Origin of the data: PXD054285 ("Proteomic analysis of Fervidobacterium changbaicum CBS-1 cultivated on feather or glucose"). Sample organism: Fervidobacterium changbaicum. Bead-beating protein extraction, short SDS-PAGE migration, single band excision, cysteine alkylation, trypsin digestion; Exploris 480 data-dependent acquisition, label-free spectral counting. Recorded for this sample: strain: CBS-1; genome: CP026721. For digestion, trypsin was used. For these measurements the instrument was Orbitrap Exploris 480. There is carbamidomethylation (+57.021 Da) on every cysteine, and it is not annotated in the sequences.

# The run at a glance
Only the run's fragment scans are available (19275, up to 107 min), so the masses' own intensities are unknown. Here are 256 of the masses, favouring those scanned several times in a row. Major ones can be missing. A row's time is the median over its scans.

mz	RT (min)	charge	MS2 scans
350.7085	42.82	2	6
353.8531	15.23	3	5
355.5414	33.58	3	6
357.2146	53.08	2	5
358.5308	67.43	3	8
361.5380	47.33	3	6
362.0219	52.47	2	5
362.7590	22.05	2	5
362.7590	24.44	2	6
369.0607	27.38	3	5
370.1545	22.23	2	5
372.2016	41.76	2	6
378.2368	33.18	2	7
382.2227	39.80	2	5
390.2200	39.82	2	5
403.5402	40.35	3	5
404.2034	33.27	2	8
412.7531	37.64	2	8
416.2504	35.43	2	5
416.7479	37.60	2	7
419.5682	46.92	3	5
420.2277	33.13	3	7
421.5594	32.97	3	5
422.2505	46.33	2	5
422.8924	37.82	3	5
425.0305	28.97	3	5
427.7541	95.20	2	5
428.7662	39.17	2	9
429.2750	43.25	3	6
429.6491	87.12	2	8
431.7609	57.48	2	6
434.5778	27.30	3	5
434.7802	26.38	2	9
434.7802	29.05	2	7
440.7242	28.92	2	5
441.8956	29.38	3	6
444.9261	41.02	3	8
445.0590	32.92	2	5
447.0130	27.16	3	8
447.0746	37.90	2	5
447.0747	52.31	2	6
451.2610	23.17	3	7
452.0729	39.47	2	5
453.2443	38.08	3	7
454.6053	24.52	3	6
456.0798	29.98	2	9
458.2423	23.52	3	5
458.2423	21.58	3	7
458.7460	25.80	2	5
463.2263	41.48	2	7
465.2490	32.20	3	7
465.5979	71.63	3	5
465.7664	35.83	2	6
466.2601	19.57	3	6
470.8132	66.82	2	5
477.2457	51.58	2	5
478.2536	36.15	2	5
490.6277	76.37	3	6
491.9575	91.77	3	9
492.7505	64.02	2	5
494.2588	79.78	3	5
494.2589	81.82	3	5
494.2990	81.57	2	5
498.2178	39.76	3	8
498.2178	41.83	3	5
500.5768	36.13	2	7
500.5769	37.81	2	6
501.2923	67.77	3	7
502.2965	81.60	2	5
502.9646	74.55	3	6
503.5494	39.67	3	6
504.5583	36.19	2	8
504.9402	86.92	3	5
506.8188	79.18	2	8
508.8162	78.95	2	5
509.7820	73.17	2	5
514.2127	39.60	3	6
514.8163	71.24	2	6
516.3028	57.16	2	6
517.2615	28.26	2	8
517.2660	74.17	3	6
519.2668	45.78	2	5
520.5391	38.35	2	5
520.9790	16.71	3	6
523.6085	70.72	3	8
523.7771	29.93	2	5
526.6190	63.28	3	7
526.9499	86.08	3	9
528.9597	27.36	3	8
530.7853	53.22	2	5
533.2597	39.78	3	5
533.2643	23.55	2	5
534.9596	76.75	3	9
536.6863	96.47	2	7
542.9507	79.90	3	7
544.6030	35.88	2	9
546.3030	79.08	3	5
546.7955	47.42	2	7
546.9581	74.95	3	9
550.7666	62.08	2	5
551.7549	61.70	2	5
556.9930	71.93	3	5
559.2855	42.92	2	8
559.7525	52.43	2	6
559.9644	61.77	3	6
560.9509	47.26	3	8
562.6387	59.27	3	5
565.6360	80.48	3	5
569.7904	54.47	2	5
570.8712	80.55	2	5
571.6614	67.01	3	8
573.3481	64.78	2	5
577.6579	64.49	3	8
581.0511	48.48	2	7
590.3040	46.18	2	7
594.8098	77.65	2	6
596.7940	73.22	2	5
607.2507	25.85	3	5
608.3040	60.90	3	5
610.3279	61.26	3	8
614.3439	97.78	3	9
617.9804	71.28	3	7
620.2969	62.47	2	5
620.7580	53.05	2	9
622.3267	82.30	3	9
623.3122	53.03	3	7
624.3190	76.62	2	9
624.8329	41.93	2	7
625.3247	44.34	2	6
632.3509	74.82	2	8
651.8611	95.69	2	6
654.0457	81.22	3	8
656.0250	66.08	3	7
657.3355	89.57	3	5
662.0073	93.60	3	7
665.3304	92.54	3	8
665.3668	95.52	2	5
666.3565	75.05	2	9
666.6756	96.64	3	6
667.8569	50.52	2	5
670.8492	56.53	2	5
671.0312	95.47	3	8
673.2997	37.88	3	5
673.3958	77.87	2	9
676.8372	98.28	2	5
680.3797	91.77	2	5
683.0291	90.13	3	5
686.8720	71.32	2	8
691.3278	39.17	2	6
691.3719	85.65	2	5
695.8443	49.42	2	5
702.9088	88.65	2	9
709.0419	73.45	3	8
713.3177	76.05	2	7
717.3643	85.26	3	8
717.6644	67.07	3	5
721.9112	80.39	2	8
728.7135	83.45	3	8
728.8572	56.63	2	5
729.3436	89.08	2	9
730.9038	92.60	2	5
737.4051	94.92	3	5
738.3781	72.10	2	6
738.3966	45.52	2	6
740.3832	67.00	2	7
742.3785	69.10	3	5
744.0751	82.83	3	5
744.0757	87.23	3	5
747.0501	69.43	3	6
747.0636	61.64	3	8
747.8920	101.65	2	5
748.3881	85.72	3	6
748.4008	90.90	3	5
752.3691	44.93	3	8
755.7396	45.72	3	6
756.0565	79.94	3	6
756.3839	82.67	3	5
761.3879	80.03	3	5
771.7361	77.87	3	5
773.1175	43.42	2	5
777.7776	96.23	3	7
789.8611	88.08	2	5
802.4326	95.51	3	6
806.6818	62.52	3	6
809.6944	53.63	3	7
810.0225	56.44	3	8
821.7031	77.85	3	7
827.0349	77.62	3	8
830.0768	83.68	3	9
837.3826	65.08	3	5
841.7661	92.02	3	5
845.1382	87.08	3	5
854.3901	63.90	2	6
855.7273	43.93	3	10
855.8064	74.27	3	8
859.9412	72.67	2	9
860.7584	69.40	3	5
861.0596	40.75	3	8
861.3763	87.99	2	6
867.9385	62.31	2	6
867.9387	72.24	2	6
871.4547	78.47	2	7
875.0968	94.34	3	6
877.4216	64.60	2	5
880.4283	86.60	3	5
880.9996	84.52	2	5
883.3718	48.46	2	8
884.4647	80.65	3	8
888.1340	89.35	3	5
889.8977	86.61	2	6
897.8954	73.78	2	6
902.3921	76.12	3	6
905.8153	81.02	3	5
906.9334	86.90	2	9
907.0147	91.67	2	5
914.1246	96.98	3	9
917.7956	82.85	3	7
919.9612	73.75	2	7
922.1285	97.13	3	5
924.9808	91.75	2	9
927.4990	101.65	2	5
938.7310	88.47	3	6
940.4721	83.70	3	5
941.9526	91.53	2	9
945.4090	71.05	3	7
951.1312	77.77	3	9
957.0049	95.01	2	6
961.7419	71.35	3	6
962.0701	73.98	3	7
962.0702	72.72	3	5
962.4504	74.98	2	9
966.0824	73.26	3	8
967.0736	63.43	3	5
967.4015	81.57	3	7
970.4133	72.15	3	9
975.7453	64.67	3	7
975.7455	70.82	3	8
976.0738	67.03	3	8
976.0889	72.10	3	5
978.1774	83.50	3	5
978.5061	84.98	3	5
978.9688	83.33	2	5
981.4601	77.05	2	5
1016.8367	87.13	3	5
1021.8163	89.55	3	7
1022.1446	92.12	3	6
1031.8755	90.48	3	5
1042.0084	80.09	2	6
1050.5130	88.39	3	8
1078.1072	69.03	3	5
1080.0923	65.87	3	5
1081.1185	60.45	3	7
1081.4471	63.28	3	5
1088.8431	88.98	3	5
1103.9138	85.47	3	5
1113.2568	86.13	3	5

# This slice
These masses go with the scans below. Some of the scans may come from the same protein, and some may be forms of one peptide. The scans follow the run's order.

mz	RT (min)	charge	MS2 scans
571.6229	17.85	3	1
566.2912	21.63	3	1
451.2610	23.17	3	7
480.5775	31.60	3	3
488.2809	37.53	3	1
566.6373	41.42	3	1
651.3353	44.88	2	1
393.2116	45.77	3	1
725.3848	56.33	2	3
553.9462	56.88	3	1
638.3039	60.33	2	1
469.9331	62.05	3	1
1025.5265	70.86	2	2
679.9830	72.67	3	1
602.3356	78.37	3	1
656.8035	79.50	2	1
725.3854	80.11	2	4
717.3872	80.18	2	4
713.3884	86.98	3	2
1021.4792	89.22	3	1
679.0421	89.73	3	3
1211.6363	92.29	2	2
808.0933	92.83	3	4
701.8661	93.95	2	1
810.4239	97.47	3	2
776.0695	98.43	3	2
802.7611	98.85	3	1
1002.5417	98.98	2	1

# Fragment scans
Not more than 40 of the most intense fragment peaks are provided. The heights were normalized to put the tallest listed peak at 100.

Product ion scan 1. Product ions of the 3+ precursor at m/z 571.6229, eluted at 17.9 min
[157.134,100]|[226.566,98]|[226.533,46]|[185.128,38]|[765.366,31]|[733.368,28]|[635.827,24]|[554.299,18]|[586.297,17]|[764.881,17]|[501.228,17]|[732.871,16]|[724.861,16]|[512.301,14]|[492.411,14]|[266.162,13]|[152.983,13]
Candidate: ALEEVGIHKNHM(ox)YR
Match confidence: tentative
Close rivals: none
Peak identities:
* 157.134 = a2
* 185.128 = b2
* 586.297 = y9²⁺
* 635.827 = y10²⁺
* 732.871 = y12-CH4SO²⁺
* 733.368 = y12-CH4SO²⁺+i
* 764.881 = y12²⁺

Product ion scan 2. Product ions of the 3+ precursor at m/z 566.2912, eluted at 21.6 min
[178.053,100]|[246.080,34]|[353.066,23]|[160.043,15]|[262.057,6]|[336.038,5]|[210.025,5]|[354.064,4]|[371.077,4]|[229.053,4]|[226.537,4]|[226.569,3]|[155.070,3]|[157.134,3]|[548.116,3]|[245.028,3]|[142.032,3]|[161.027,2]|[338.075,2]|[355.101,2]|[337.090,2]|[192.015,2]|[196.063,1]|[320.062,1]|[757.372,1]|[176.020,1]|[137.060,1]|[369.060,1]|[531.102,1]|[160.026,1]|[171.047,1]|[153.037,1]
Candidate: ALEEVGIHKNHMYR
Match confidence: tentative
Close rivals: none
Peak identities:
* 157.134 = a2

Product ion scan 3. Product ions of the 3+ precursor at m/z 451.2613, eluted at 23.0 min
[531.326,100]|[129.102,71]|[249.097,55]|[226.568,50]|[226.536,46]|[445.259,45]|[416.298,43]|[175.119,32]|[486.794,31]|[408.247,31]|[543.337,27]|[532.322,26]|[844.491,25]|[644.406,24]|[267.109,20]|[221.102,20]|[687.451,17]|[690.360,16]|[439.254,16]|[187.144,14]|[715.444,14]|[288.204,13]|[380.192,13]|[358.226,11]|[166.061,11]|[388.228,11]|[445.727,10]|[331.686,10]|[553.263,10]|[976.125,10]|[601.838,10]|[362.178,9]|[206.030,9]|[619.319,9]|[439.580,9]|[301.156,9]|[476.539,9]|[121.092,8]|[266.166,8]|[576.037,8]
Candidate: EHLKEAIDKIR
Match confidence: confident
Close rivals: none
Peak identities:
* 175.119 = y1
* 249.097 = b2-H2O
* 266.166 = y4²⁺
* 267.109 = b2
* 288.204 = y2
* 358.226 = y6²⁺
* 362.178 = b3-H2O
* 380.192 = b3
* 408.247 = y10³⁺
* 416.298 = y3
* 445.259 = parent-H2O³⁺
* 486.794 = y8²⁺
* 531.326 = y4
* 543.337 = y9²⁺
* 619.319 = b5-H2O
* 644.406 = y5
* 690.360 = b6-H2O
* 715.444 = y6
* 844.491 = y7

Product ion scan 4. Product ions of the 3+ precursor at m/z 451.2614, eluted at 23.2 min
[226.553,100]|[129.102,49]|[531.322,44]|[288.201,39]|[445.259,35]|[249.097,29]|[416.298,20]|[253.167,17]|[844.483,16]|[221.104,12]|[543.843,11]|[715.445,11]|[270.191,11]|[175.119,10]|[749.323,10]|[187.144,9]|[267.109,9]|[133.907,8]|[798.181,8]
The same precursor as scan 3 and at about the same time. The peaks in common include scan 3's b2, y1, y2, y3, y4, y6 and y7.
Candidate: EHLKEAIDKIR
Match confidence: confident
Close rivals: none
Peak identities:
* 175.119 = y1
* 249.097 = b2-H2O
* 267.109 = b2
* 270.191 = y2-H2O
* 288.201 = y2
* 416.298 = y3
* 445.259 = parent-H2O³⁺
* 531.322 = y4
* 715.445 = y6
* 844.483 = y7

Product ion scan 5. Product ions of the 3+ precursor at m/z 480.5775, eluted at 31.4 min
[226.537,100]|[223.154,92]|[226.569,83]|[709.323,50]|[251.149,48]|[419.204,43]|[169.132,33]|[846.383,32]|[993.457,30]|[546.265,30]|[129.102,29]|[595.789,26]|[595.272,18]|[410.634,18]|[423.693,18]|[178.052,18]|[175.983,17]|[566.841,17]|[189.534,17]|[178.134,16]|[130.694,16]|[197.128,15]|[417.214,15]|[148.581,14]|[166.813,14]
Candidate: HIPVFHYEAGNR
Match confidence: confident
Close rivals: none
Peak identities:
* 223.154 = a2
* 251.149 = b2
* 417.214 = y4
* 423.693 = y7²⁺
* 546.265 = y5
* 709.323 = y6
* 846.383 = y7
* 993.457 = y8

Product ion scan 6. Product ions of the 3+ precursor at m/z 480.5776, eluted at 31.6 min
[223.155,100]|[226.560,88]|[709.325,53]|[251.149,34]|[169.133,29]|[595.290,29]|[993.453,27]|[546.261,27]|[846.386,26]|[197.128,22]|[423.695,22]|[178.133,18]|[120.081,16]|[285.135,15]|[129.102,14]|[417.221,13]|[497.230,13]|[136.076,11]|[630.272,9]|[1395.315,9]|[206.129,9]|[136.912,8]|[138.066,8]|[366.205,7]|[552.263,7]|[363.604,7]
Same precursor as scan 5 and at about the same time. The peaks in common include scan 5's b2, y4, y5, y6, y7, y7²⁺ and y8.
Candidate: HIPVFHYEAGNR
Match confidence: confident
Close rivals: none
Peak identities:
* 120.081 = imm(F)
* 136.076 = imm(Y)
* 169.133 = int(PV-CO)
* 197.128 = int(PV)
* 223.155 = a2
* 251.149 = b2
* 285.135 = int(FH)
* 366.205 = b6²⁺
* 417.221 = y4
* 423.695 = y7²⁺
* 497.230 = y8²⁺
* 546.261 = y5
* 595.290 = y10²⁺
* 709.325 = y6
* 846.386 = y7
* 993.453 = y8

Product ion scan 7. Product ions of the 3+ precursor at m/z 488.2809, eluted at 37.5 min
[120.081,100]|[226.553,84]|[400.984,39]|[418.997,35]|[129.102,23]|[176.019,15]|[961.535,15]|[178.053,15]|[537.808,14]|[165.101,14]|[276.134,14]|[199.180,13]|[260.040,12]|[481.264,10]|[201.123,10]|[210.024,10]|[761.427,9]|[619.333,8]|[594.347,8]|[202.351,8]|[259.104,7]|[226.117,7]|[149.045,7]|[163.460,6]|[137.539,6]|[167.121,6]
Candidate: FQILSIDKENKK
Match confidence: fairly confident
Close rivals: none
Protein: 4-hydroxy-3-methylbut-2-enyl diphosphate reductase (ispH, A0ABX5QSK3)
Peak identities:
* 120.081 = imm(F)
* 129.102 = y1-H2O
* 259.104 = b2-NH3
* 276.134 = b2
* 481.264 = y8²⁺
* 537.808 = y9²⁺
* 594.347 = y10²⁺
* 761.427 = y6
* 961.535 = y8

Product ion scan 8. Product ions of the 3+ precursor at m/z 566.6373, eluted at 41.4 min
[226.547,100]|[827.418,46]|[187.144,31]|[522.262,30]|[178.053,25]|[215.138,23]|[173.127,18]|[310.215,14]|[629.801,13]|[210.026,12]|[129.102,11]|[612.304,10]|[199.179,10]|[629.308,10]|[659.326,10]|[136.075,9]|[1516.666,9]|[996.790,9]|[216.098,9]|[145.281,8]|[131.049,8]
Candidate: ITIITNTNPAHPSYR
Match confidence: fairly confident
Close rivals: none
Protein: Peptide ABC transporter substrate-binding protein (CBS1_08895, A0ABX5QU77)
Peak identities:
* 136.075 = imm(Y)
* 187.144 = a2
* 215.138 = b2
* 216.098 = int(TN)
* 310.215 = b3-H2O
* 522.262 = y4
* 629.308 = y11²⁺
* 659.326 = y5
* 827.418 = y7

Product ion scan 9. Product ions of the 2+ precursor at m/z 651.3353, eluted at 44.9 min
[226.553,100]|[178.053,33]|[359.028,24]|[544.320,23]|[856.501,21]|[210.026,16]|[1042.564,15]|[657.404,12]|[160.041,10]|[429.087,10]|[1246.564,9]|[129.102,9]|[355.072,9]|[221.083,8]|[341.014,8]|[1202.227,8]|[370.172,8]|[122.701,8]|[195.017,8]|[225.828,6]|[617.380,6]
Candidate: GAMGEAQIGLQAR
Match confidence: fairly confident
Close rivals: none
Peak identities:
* 544.320 = y5
* 657.404 = y6
* 856.501 = y8
* 1042.564 = y10

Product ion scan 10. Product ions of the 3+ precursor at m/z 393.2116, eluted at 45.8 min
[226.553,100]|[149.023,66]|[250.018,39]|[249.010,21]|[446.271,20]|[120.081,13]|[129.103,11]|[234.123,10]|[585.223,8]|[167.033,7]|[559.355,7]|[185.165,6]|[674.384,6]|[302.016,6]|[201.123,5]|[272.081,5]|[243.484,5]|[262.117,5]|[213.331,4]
Candidate: NFELDLGGGKK
Match confidence: leaning
Close rivals: NFEIDLGGGKK, doubtful
Protein: Peptide ABC transporter substrate-binding protein (CBS1_08895, A0ABX5QU77)
Peak identities (first sequence):
* 120.081 = imm(F)
* 129.103 = y1-H2O
* 234.123 = a2
* 262.117 = b2
* 446.271 = y5
* 559.355 = y6
* 674.384 = y7

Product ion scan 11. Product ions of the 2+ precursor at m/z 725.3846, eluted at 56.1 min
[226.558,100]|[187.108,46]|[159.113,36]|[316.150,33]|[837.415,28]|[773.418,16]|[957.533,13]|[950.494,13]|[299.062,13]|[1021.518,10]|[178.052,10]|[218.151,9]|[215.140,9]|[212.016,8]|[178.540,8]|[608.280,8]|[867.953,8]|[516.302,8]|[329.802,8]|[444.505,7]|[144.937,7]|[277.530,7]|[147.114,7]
Candidate: SVELAISSM(ox)ANLAK
Match confidence: confident
Close rivals: none
Peak identities:
* 147.114 = y1
* 159.113 = a2
* 187.108 = b2
* 218.151 = y2
* 316.150 = b3
* 773.418 = y8-CH4SO
* 837.415 = y8
* 950.494 = y9
* 957.533 = y10-CH4SO
* 1021.518 = y10

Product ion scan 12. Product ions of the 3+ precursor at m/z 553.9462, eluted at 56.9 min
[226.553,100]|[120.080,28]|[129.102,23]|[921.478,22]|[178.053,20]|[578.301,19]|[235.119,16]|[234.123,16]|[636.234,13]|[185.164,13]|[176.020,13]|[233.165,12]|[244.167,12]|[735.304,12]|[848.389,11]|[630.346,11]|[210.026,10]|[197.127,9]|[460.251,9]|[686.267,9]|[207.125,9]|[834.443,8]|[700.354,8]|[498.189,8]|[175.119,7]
Candidate: NFGSVPHSGFGLGVER
Match confidence: fairly confident
Close rivals: none
Peak identities:
* 120.080 = imm(F)
* 175.119 = y1
* 234.123 = a2
* 460.251 = y4
* 578.301 = y11²⁺
* 630.346 = y6
* 834.443 = y8
* 921.478 = y9

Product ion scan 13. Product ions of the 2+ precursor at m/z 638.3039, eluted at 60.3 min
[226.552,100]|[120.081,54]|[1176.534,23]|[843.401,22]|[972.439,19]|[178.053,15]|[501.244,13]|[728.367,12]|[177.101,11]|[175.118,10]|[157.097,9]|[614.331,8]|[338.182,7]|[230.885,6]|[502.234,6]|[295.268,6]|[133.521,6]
Candidate: VGFEDNIYYR
Match confidence: confident
Close rivals: none
Protein: 3-keto-5-aminohexanoate cleavage protein (CBS1_00040, A0ABX5QU47)
Peak identities:
* 120.081 = imm(F)
* 157.097 = b2
* 175.118 = y1
* 338.182 = y2
* 501.244 = y3
* 614.331 = y4
* 728.367 = y5
* 843.401 = y6
* 972.439 = y7
* 1176.534 = y9

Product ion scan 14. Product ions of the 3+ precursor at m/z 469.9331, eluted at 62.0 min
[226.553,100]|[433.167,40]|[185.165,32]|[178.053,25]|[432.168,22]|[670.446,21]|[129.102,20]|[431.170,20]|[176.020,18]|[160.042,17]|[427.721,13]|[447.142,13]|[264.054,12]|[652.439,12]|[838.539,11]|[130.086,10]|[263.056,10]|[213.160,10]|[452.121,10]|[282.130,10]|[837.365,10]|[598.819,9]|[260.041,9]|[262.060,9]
Candidate: none found

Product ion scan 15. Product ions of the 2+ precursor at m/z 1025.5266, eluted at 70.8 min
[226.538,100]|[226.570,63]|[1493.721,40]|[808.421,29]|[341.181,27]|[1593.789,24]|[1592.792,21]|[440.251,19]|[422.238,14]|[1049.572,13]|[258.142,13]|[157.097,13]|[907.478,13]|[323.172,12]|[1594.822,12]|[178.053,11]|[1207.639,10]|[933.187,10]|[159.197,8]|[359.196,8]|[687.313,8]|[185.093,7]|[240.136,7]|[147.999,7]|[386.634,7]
Candidate: GVTTVVGGGDSAAAVSQFGLEK
Match confidence: fairly confident
Close rivals: none
Peak identities:
* 157.097 = b2
* 240.136 = b3-H2O
* 258.142 = b3
* 341.181 = b4-H2O
* 359.196 = b4
* 440.251 = b5-H2O
* 808.421 = y7
* 907.478 = y8
* 1049.572 = y10
* 1207.639 = y12
* 1493.721 = y16
* 1592.792 = y17
* 1593.789 = y17+i

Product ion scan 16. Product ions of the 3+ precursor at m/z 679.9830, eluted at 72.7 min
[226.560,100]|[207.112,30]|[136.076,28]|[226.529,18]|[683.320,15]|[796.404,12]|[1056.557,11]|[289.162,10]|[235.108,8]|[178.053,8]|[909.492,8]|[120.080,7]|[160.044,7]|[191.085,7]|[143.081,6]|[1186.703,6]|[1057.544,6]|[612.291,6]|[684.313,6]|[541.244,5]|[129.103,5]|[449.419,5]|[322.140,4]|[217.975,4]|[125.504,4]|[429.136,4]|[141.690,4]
Candidate: AYSMEEGDVFILAAHDNR
Match confidence: confident
Close rivals: none
Peak identities:
* 120.080 = imm(F)
* 136.076 = imm(Y)
* 143.081 = int(AA)
* 207.112 = a2
* 235.108 = b2
* 289.162 = y2
* 322.140 = b3
* 541.244 = y4
* 612.291 = y5
* 683.320 = y6
* 796.404 = y7
* 909.492 = y8
* 1056.557 = y9

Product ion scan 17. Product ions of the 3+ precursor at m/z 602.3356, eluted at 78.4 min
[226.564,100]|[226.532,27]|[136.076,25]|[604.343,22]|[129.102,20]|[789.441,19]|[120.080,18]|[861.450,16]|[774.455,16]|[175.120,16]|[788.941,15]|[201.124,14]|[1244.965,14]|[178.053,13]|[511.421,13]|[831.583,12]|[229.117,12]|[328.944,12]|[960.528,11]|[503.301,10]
Candidate: VETIRFDVAGLTNITR
Match confidence: fairly confident
Close rivals: none
Peak identities:
* 120.080 = imm(F)
* 175.120 = y1
* 201.124 = a2
* 229.117 = b2
* 503.301 = y4
* 604.343 = y5
* 774.455 = y7
* 788.941 = y14²⁺
* 789.441 = y14²⁺+i
* 861.450 = b7
* 960.528 = b8

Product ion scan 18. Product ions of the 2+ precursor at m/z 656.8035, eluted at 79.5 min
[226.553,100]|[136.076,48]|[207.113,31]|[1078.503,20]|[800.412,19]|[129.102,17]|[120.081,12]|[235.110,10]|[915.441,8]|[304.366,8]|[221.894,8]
Candidate: AYYDWYYLR
Match confidence: fairly confident
Close rivals: none
Protein: Peptide ABC transporter substrate-binding protein (CBS1_08895, A0ABX5QU77)
Peak identities:
* 136.076 = imm(Y)
* 207.113 = a2
* 235.110 = b2
* 800.412 = y5
* 915.441 = y6
* 1078.503 = y7

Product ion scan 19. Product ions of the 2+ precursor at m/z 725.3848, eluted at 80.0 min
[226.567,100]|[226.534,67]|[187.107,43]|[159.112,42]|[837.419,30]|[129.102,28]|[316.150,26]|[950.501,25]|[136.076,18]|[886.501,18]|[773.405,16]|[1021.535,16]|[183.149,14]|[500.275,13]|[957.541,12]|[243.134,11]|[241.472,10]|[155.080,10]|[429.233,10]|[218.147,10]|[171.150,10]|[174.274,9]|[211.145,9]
The same precursor as scan 11, but 24 min later. The peaks in common include scan 11's b2, b3, y2, y8, y9 and y10.
Candidate: SVELAISSM(ox)ANLAK
Match confidence: fairly confident
Close rivals: none
Peak identities:
* 129.102 = y1-H2O
* 159.112 = a2
* 187.107 = b2
* 218.147 = y2
* 316.150 = b3
* 429.233 = b4
* 500.275 = b5
* 837.419 = y8
* 886.501 = y9-CH4SO
* 950.501 = y9
* 957.541 = y10-CH4SO
* 1021.535 = y10

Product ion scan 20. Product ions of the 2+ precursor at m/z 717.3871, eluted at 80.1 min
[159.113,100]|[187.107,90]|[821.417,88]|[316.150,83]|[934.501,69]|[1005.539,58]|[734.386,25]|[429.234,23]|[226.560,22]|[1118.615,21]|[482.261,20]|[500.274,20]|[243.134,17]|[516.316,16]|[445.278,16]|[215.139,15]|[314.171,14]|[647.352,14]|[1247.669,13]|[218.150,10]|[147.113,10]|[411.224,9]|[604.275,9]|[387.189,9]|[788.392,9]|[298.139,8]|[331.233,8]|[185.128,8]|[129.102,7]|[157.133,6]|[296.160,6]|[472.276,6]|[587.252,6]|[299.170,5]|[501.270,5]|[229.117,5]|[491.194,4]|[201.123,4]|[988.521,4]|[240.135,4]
Compared with scan 11, this peptide measures about 15.99 Da lighter. Recurring here: scan 11's b2, b3, y1 and y2. Moved by the same mass: scan 11's y8 to 821.417, y9 to 934.501, y10 to 1005.539.
Candidate: SVELAISSMANLAK
Match confidence: confident
Close rivals: none
Peak identities:
* 129.102 = y1-H2O
* 147.113 = y1
* 157.133 = int(LA-CO)
* 159.113 = a2
* 185.128 = int(LA)
* 187.107 = b2
* 201.123 = y2-NH3
* 215.139 = int(EL-CO)
* 218.150 = y2
* 229.117 = int(VE)
* 243.134 = int(EL)
* 296.160 = int(ELA-H2O)
* 298.139 = b3-H2O
* 299.170 = int(ANL)
* 314.171 = int(ELA)
* 316.150 = b3
* 331.233 = y3
* 411.224 = b4-H2O
* 429.234 = b4
* 445.278 = y4
* 472.276 = a5
* 482.261 = b5-H2O
* 500.274 = b5
* 516.316 = y5
* 647.352 = y6
* 734.386 = y7
* 821.417 = y8
* 934.501 = y9
* 1005.539 = y10
* 1118.615 = y11
* 1247.669 = y12

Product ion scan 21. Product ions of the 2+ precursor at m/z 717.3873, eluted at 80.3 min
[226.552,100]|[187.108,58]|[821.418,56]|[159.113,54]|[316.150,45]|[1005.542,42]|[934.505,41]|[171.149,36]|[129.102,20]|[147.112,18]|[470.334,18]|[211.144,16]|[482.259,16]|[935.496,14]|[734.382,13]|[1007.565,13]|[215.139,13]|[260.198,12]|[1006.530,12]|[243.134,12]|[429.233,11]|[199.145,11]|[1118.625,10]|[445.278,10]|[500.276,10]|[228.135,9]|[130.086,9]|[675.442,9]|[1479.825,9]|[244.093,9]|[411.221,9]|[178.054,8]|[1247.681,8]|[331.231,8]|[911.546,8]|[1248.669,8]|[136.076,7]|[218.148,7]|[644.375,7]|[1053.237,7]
The same precursor as scan 20 and at about the same time. The peaks in common include that scan's y3, y4, y7, y8, y9, y10, y11 and y12.
Candidate: SVELAISSMANLAK
Match confidence: confident
Close rivals: none
Peak identities:
* 129.102 = y1-H2O
* 130.086 = y1-NH3
* 147.112 = y1
* 159.113 = a2
* 187.108 = b2
* 215.139 = int(EL-CO)
* 218.148 = y2
* 228.135 = int(NL)
* 243.134 = int(EL)
* 316.150 = b3
* 331.231 = y3
* 411.221 = y8²⁺
* 429.233 = b4
* 445.278 = y4
* 482.259 = b5-H2O
* 500.276 = b5
* 734.382 = y7
* 821.418 = y8
* 934.505 = y9
* 1005.542 = y10
* 1118.625 = y11
* 1247.681 = y12

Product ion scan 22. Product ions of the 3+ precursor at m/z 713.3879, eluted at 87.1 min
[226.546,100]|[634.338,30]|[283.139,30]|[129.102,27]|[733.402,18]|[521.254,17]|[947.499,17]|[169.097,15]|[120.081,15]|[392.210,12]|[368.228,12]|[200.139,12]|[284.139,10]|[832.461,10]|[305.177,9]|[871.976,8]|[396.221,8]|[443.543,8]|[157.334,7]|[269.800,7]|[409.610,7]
Candidate: PANLPWKDLGVDVVIESTGK
Match confidence: confident
Close rivals: none
Peak identities:
* 129.102 = y1-H2O
* 169.097 = b2
* 283.139 = b3
* 284.139 = int(PW)
* 305.177 = y3
* 368.228 = a4
* 392.210 = y4
* 396.221 = b4
* 521.254 = y5
* 634.338 = y6
* 733.402 = y7
* 832.461 = y8
* 871.976 = y16²⁺
* 947.499 = y9

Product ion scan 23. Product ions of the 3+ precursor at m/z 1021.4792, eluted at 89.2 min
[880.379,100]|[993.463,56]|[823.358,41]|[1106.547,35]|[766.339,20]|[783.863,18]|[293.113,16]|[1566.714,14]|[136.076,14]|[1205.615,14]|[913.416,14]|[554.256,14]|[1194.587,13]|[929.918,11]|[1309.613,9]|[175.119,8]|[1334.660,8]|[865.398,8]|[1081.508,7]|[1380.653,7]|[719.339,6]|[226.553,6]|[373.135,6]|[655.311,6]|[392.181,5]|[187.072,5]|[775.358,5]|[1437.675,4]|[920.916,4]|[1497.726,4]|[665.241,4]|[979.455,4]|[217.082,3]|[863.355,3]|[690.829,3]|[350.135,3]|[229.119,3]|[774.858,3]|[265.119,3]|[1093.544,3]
Candidate: YKTNPHFLFNSMSTAVSM(ox)IDLGESNDK
Match confidence: tentative
Close rivals: YKTNPHFLFNSM(ox)STAVSMIDLGESNDK, doubtful
Peak identities (first sequence):
* 136.076 = imm(Y)
* 775.358 = b13-H2O²⁺
* 1093.544 = b19²⁺
Further peaks fit a co-eluting peptide: TDANGVAHFPAIDAGEYEVIIGGPDSYER (3+), giving y1 175.119, b2 217.082, y4 554.256, y6 766.339, y7 823.358, y8 880.379, b9 913.416, y9 993.463, b11 1081.508, y10 1106.547, b12 1194.587, y11 1205.615, b13 1309.613, y12 1334.660, b14 1380.653, b15 1437.675, y13 1497.726, b16 1566.714

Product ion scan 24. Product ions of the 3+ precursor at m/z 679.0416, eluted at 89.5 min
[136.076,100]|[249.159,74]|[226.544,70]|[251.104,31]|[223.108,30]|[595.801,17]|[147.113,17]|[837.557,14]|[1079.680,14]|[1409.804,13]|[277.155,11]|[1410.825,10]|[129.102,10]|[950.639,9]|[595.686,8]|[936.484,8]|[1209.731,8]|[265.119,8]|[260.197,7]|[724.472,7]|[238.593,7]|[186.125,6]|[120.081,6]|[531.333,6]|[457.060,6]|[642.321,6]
Candidate: YISYVSNEEIITHLLIK
Match confidence: confident
Close rivals: none
Peak identities:
* 129.102 = y1-H2O
* 136.076 = imm(Y)
* 147.113 = y1
* 223.108 = int(SY-CO)
* 249.159 = a2
* 251.104 = int(SY)
* 260.197 = y2
* 277.155 = b2
* 724.472 = y6
* 837.557 = y7
* 950.639 = y8
* 1079.680 = y9
* 1409.804 = y12

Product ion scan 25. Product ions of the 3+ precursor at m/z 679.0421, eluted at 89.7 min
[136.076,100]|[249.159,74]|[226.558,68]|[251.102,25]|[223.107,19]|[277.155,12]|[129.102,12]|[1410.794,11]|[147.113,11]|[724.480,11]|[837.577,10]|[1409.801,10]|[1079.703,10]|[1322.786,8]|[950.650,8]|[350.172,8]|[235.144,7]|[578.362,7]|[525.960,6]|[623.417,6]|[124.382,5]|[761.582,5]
Same precursor as scan 24 and at about the same time. Recurring here: that scan's b2, y1, y6, y8, y9 and y12.
Candidate: YISYVSNEEIITHLLIK
Match confidence: confident
Close rivals: none
Peak identities:
* 129.102 = y1-H2O
* 136.076 = imm(Y)
* 147.113 = y1
* 223.107 = int(SY-CO)
* 249.159 = a2
* 251.102 = int(SY)
* 277.155 = b2
* 350.172 = int(SYV)
* 623.417 = y5
* 724.480 = y6
* 950.650 = y8
* 1079.703 = y9
* 1322.786 = y11
* 1409.801 = y12
* 1410.794 = y12+i

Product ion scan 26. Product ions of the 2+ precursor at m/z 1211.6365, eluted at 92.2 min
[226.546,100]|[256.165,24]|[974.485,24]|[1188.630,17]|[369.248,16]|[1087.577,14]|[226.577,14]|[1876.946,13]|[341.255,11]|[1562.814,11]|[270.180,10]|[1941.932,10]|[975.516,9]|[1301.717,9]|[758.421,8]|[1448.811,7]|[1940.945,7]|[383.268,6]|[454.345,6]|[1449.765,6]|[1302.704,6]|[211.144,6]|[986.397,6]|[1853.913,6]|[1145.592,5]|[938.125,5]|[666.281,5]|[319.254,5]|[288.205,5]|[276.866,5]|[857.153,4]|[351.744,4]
Candidate: VGVLISSGM(ox)GGFLTLSEQNEVLR
Match confidence: confident
Close rivals: none
Peak identities:
* 256.165 = b3
* 270.180 = int(GVL)
* 288.205 = y2
* 341.255 = a4
* 369.248 = b4
* 383.268 = int(GVLI)
* 758.421 = y6
* 974.485 = b11
* 1087.577 = y9
* 1188.630 = y10
* 1301.717 = y11
* 1562.814 = y14
* 1853.913 = y17
* 1876.946 = y18-CH4SO
* 1940.945 = y18
* 1941.932 = y18+i

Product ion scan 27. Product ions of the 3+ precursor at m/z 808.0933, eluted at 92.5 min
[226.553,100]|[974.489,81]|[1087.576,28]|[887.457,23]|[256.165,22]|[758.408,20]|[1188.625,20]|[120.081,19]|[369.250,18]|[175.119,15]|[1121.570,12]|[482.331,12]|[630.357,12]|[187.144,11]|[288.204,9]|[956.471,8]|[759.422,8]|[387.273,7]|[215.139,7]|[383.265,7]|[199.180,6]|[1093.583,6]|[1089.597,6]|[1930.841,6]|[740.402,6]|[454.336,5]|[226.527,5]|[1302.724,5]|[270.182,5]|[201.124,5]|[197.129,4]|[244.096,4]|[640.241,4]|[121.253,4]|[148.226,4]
The same neutral mass as scan 26, at another charge and at about the same time. Recurring here: that scan's b3, b4, b11, y2, y6, y9 and y10.
Candidate: VGVLISSGM(ox)GGFLTLSEQNEVLR
Match confidence: confident
Close rivals: none
Peak identities:
* 120.081 = imm(F)
* 175.119 = y1
* 187.144 = int(LT-CO)
* 197.129 = int(LT-H2O)
* 201.124 = int(IS)
* 215.139 = int(LT)
* 256.165 = b3
* 270.182 = int(GVL)
* 288.204 = y2
* 369.250 = b4
* 383.265 = int(GVLI)
* 387.273 = y3
* 454.336 = a5
* 482.331 = b5
* 630.357 = y5
* 740.402 = y6-H2O
* 758.408 = y6
* 887.457 = y7
* 956.471 = b11-H2O
* 974.489 = b11
* 1087.576 = y9
* 1121.570 = b12
* 1188.625 = y10

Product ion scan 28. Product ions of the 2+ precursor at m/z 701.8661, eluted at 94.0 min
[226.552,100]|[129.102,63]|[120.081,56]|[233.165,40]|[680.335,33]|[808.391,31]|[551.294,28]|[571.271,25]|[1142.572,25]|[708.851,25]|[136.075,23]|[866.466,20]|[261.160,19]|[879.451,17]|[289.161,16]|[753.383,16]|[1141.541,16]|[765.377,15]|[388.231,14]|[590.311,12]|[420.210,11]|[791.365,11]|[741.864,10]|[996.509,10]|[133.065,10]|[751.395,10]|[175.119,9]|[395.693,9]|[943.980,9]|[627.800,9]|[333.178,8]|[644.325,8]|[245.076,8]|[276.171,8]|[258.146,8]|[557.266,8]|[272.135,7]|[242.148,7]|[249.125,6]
Candidate: FLFEIYGLSGEK
Match confidence: confident
Close rivals: none
Peak identities:
* 120.081 = imm(F)
* 129.102 = y1-H2O
* 136.075 = imm(Y)
* 233.165 = a2
* 258.146 = y2-H2O
* 261.160 = b2
* 333.178 = y3
* 420.210 = y4
* 590.311 = y6
* 753.383 = y7
* 866.466 = y8
* 1142.572 = y10

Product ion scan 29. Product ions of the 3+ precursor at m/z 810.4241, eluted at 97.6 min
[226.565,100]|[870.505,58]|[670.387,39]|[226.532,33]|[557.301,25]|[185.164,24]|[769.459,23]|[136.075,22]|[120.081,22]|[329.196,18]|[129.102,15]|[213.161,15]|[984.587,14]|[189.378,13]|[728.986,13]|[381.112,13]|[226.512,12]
Candidate: VINEAVEEYLGDNITVIVEPGR
Match confidence: fairly confident
Close rivals: none
Protein: ornithine decarboxylase (CBS1_00405, A0ABX5QPH4)
Peak identities:
* 136.075 = imm(Y)
* 185.164 = a2
* 213.161 = b2
* 329.196 = y3
* 557.301 = y5
* 670.387 = y6
* 769.459 = y7
* 870.505 = y8

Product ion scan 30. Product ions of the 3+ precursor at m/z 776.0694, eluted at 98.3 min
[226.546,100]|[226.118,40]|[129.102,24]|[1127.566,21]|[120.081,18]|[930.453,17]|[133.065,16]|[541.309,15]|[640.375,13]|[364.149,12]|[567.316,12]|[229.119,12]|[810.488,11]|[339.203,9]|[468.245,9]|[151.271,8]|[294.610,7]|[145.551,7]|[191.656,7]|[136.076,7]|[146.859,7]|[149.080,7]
Candidate: GVPQIEVTFDIDSDGIVHVSAK
Match confidence: tentative
Close rivals: none
Peak identities:
* 120.081 = imm(F)
* 129.102 = a2
* 339.203 = int(PQI)
* 364.149 = int(TFD)
* 468.245 = int(PQIE)
* 541.309 = y5
* 567.316 = int(PQIEV)
* 640.375 = y6
* 810.488 = y8
* 1127.566 = y11

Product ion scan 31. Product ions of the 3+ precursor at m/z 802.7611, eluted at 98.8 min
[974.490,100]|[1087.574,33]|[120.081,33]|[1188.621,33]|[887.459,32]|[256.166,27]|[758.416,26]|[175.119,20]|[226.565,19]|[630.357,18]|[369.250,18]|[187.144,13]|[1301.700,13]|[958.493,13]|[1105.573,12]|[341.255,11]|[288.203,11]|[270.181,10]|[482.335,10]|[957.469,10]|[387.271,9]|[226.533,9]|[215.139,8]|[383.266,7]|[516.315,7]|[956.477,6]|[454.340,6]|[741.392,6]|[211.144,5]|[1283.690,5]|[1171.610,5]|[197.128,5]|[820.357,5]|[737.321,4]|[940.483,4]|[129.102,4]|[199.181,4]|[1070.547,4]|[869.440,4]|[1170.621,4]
Relative to scan 27, the neutral mass is about 16.00 Da lighter. The peaks in common include scan 27's y1, y2, y3, y5, y6, y7, y9 and y10. Shifted by that mass: scan 27's b12 to 1105.573.
Candidate: VGVLISSGMGGFLTLSEQNEVLR
Match confidence: confident
Close rivals: none
Peak identities:
* 120.081 = imm(F)
* 129.102 = a2
* 175.119 = y1
* 187.144 = int(LT-CO)
* 197.128 = int(LT-H2O)
* 215.139 = int(LT)
* 256.166 = b3
* 270.181 = int(GVL)
* 288.203 = y2
* 341.255 = a4
* 369.250 = b4
* 383.266 = int(GVLI)
* 387.271 = y3
* 454.340 = a5
* 482.335 = b5
* 516.315 = y4
* 630.357 = y5
* 741.392 = y6-NH3
* 758.416 = y6
* 869.440 = y7-H2O
* 887.459 = y7
* 940.483 = b11-H2O
* 956.477 = y8-H2O
* 957.469 = y8-NH3
* 974.490 = y8
* 1070.547 = y9-NH3
* 1087.574 = y9
* 1105.573 = b12
* 1170.621 = y10-H2O
* 1188.621 = y10
* 1283.690 = y11-H2O
* 1301.700 = y11

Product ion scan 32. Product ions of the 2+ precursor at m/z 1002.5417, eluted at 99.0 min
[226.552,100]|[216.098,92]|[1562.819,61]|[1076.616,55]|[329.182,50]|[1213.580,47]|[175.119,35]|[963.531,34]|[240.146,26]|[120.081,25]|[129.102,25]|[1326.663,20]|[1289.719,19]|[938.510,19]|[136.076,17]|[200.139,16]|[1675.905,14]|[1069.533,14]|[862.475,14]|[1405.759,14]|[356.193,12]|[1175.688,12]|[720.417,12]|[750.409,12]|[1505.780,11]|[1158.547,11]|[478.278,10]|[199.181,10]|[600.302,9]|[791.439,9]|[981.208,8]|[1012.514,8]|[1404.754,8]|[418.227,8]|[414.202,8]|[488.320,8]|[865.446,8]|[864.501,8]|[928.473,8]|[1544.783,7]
Candidate: TNIIGTDNVLTAAIEFGVR
Match confidence: confident
Close rivals: none
Peak identities:
* 120.081 = imm(F)
* 175.119 = y1
* 216.098 = b2
* 329.182 = b3
* 478.278 = y4
* 720.417 = y6
* 791.439 = y7
* 862.475 = y8
* 928.473 = b9
* 963.531 = y9
* 1076.616 = y10
* 1175.688 = y11
* 1289.719 = y12
* 1404.754 = y13
* 1405.759 = y13+i
* 1505.780 = y14
* 1544.783 = y15-H2O
* 1562.819 = y15
* 1675.905 = y16

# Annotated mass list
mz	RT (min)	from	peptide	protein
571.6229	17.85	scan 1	ALEEVGIHKNHM(ox)YR (uncertain)	-
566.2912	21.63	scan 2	ALEEVGIHKNHMYR (uncertain)	-
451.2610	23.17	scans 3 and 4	EHLKEAIDKIR	-
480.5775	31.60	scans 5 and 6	HIPVFHYEAGNR	-
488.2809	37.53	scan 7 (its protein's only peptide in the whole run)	FQILSIDKENKK	ispH (rests on one peptide)
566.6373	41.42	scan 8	ITIITNTNPAHPSYR	Peptide ABC transporter substrate-binding protein (A0ABX5QU77)
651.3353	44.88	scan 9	GAMGEAQIGLQAR	-
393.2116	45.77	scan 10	NFELDLGGGKK (I or L uncertain)	Peptide ABC transporter substrate-binding protein (A0ABX5QU77)
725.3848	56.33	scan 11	SVELAISSM(ox)ANLAK	-
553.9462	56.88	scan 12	NFGSVPHSGFGLGVER	-
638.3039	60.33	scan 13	VGFEDNIYYR	3-keto-5-aminohexanoate cleavage protein (A0ABX5QU47)
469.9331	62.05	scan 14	not assigned	-
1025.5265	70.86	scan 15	GVTTVVGGGDSAAAVSQFGLEK	-
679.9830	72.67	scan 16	AYSMEEGDVFILAAHDNR	-
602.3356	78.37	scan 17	VETIRFDVAGLTNITR	-
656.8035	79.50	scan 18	AYYDWYYLR	Peptide ABC transporter substrate-binding protein (A0ABX5QU77)
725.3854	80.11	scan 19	SVELAISSM(ox)ANLAK	-
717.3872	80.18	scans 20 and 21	SVELAISSMANLAK	-
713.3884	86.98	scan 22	PANLPWKDLGVDVVIESTGK	-
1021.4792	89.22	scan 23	YKTNPHFLFNSMSTAVSM(ox)IDLGESNDK (only a guess)	-
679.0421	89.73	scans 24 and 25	YISYVSNEEIITHLLIK	-
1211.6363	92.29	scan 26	VGVLISSGM(ox)GGFLTLSEQNEVLR	-
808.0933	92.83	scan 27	VGVLISSGM(ox)GGFLTLSEQNEVLR	-
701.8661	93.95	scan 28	FLFEIYGLSGEK	-
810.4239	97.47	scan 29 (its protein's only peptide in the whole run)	VINEAVEEYLGDNITVIVEPGR	ornithine decarboxylase (A0ABX5QPH4) (rests on one peptide)
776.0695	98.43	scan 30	GVPQIEVTFDIDSDGIVHVSAK (uncertain)	-
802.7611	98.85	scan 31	VGVLISSGMGGFLTLSEQNEVLR	-
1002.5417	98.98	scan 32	TNIIGTDNVLTAAIEFGVR	-

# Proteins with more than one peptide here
- Scans 8, 10 and 18: 3 peptides of Peptide ABC transporter substrate-binding protein (CBS1_08895, A0ABX5QU77). These scans cover residues 344-352, 359-369 and 442-456 of its 624 residues.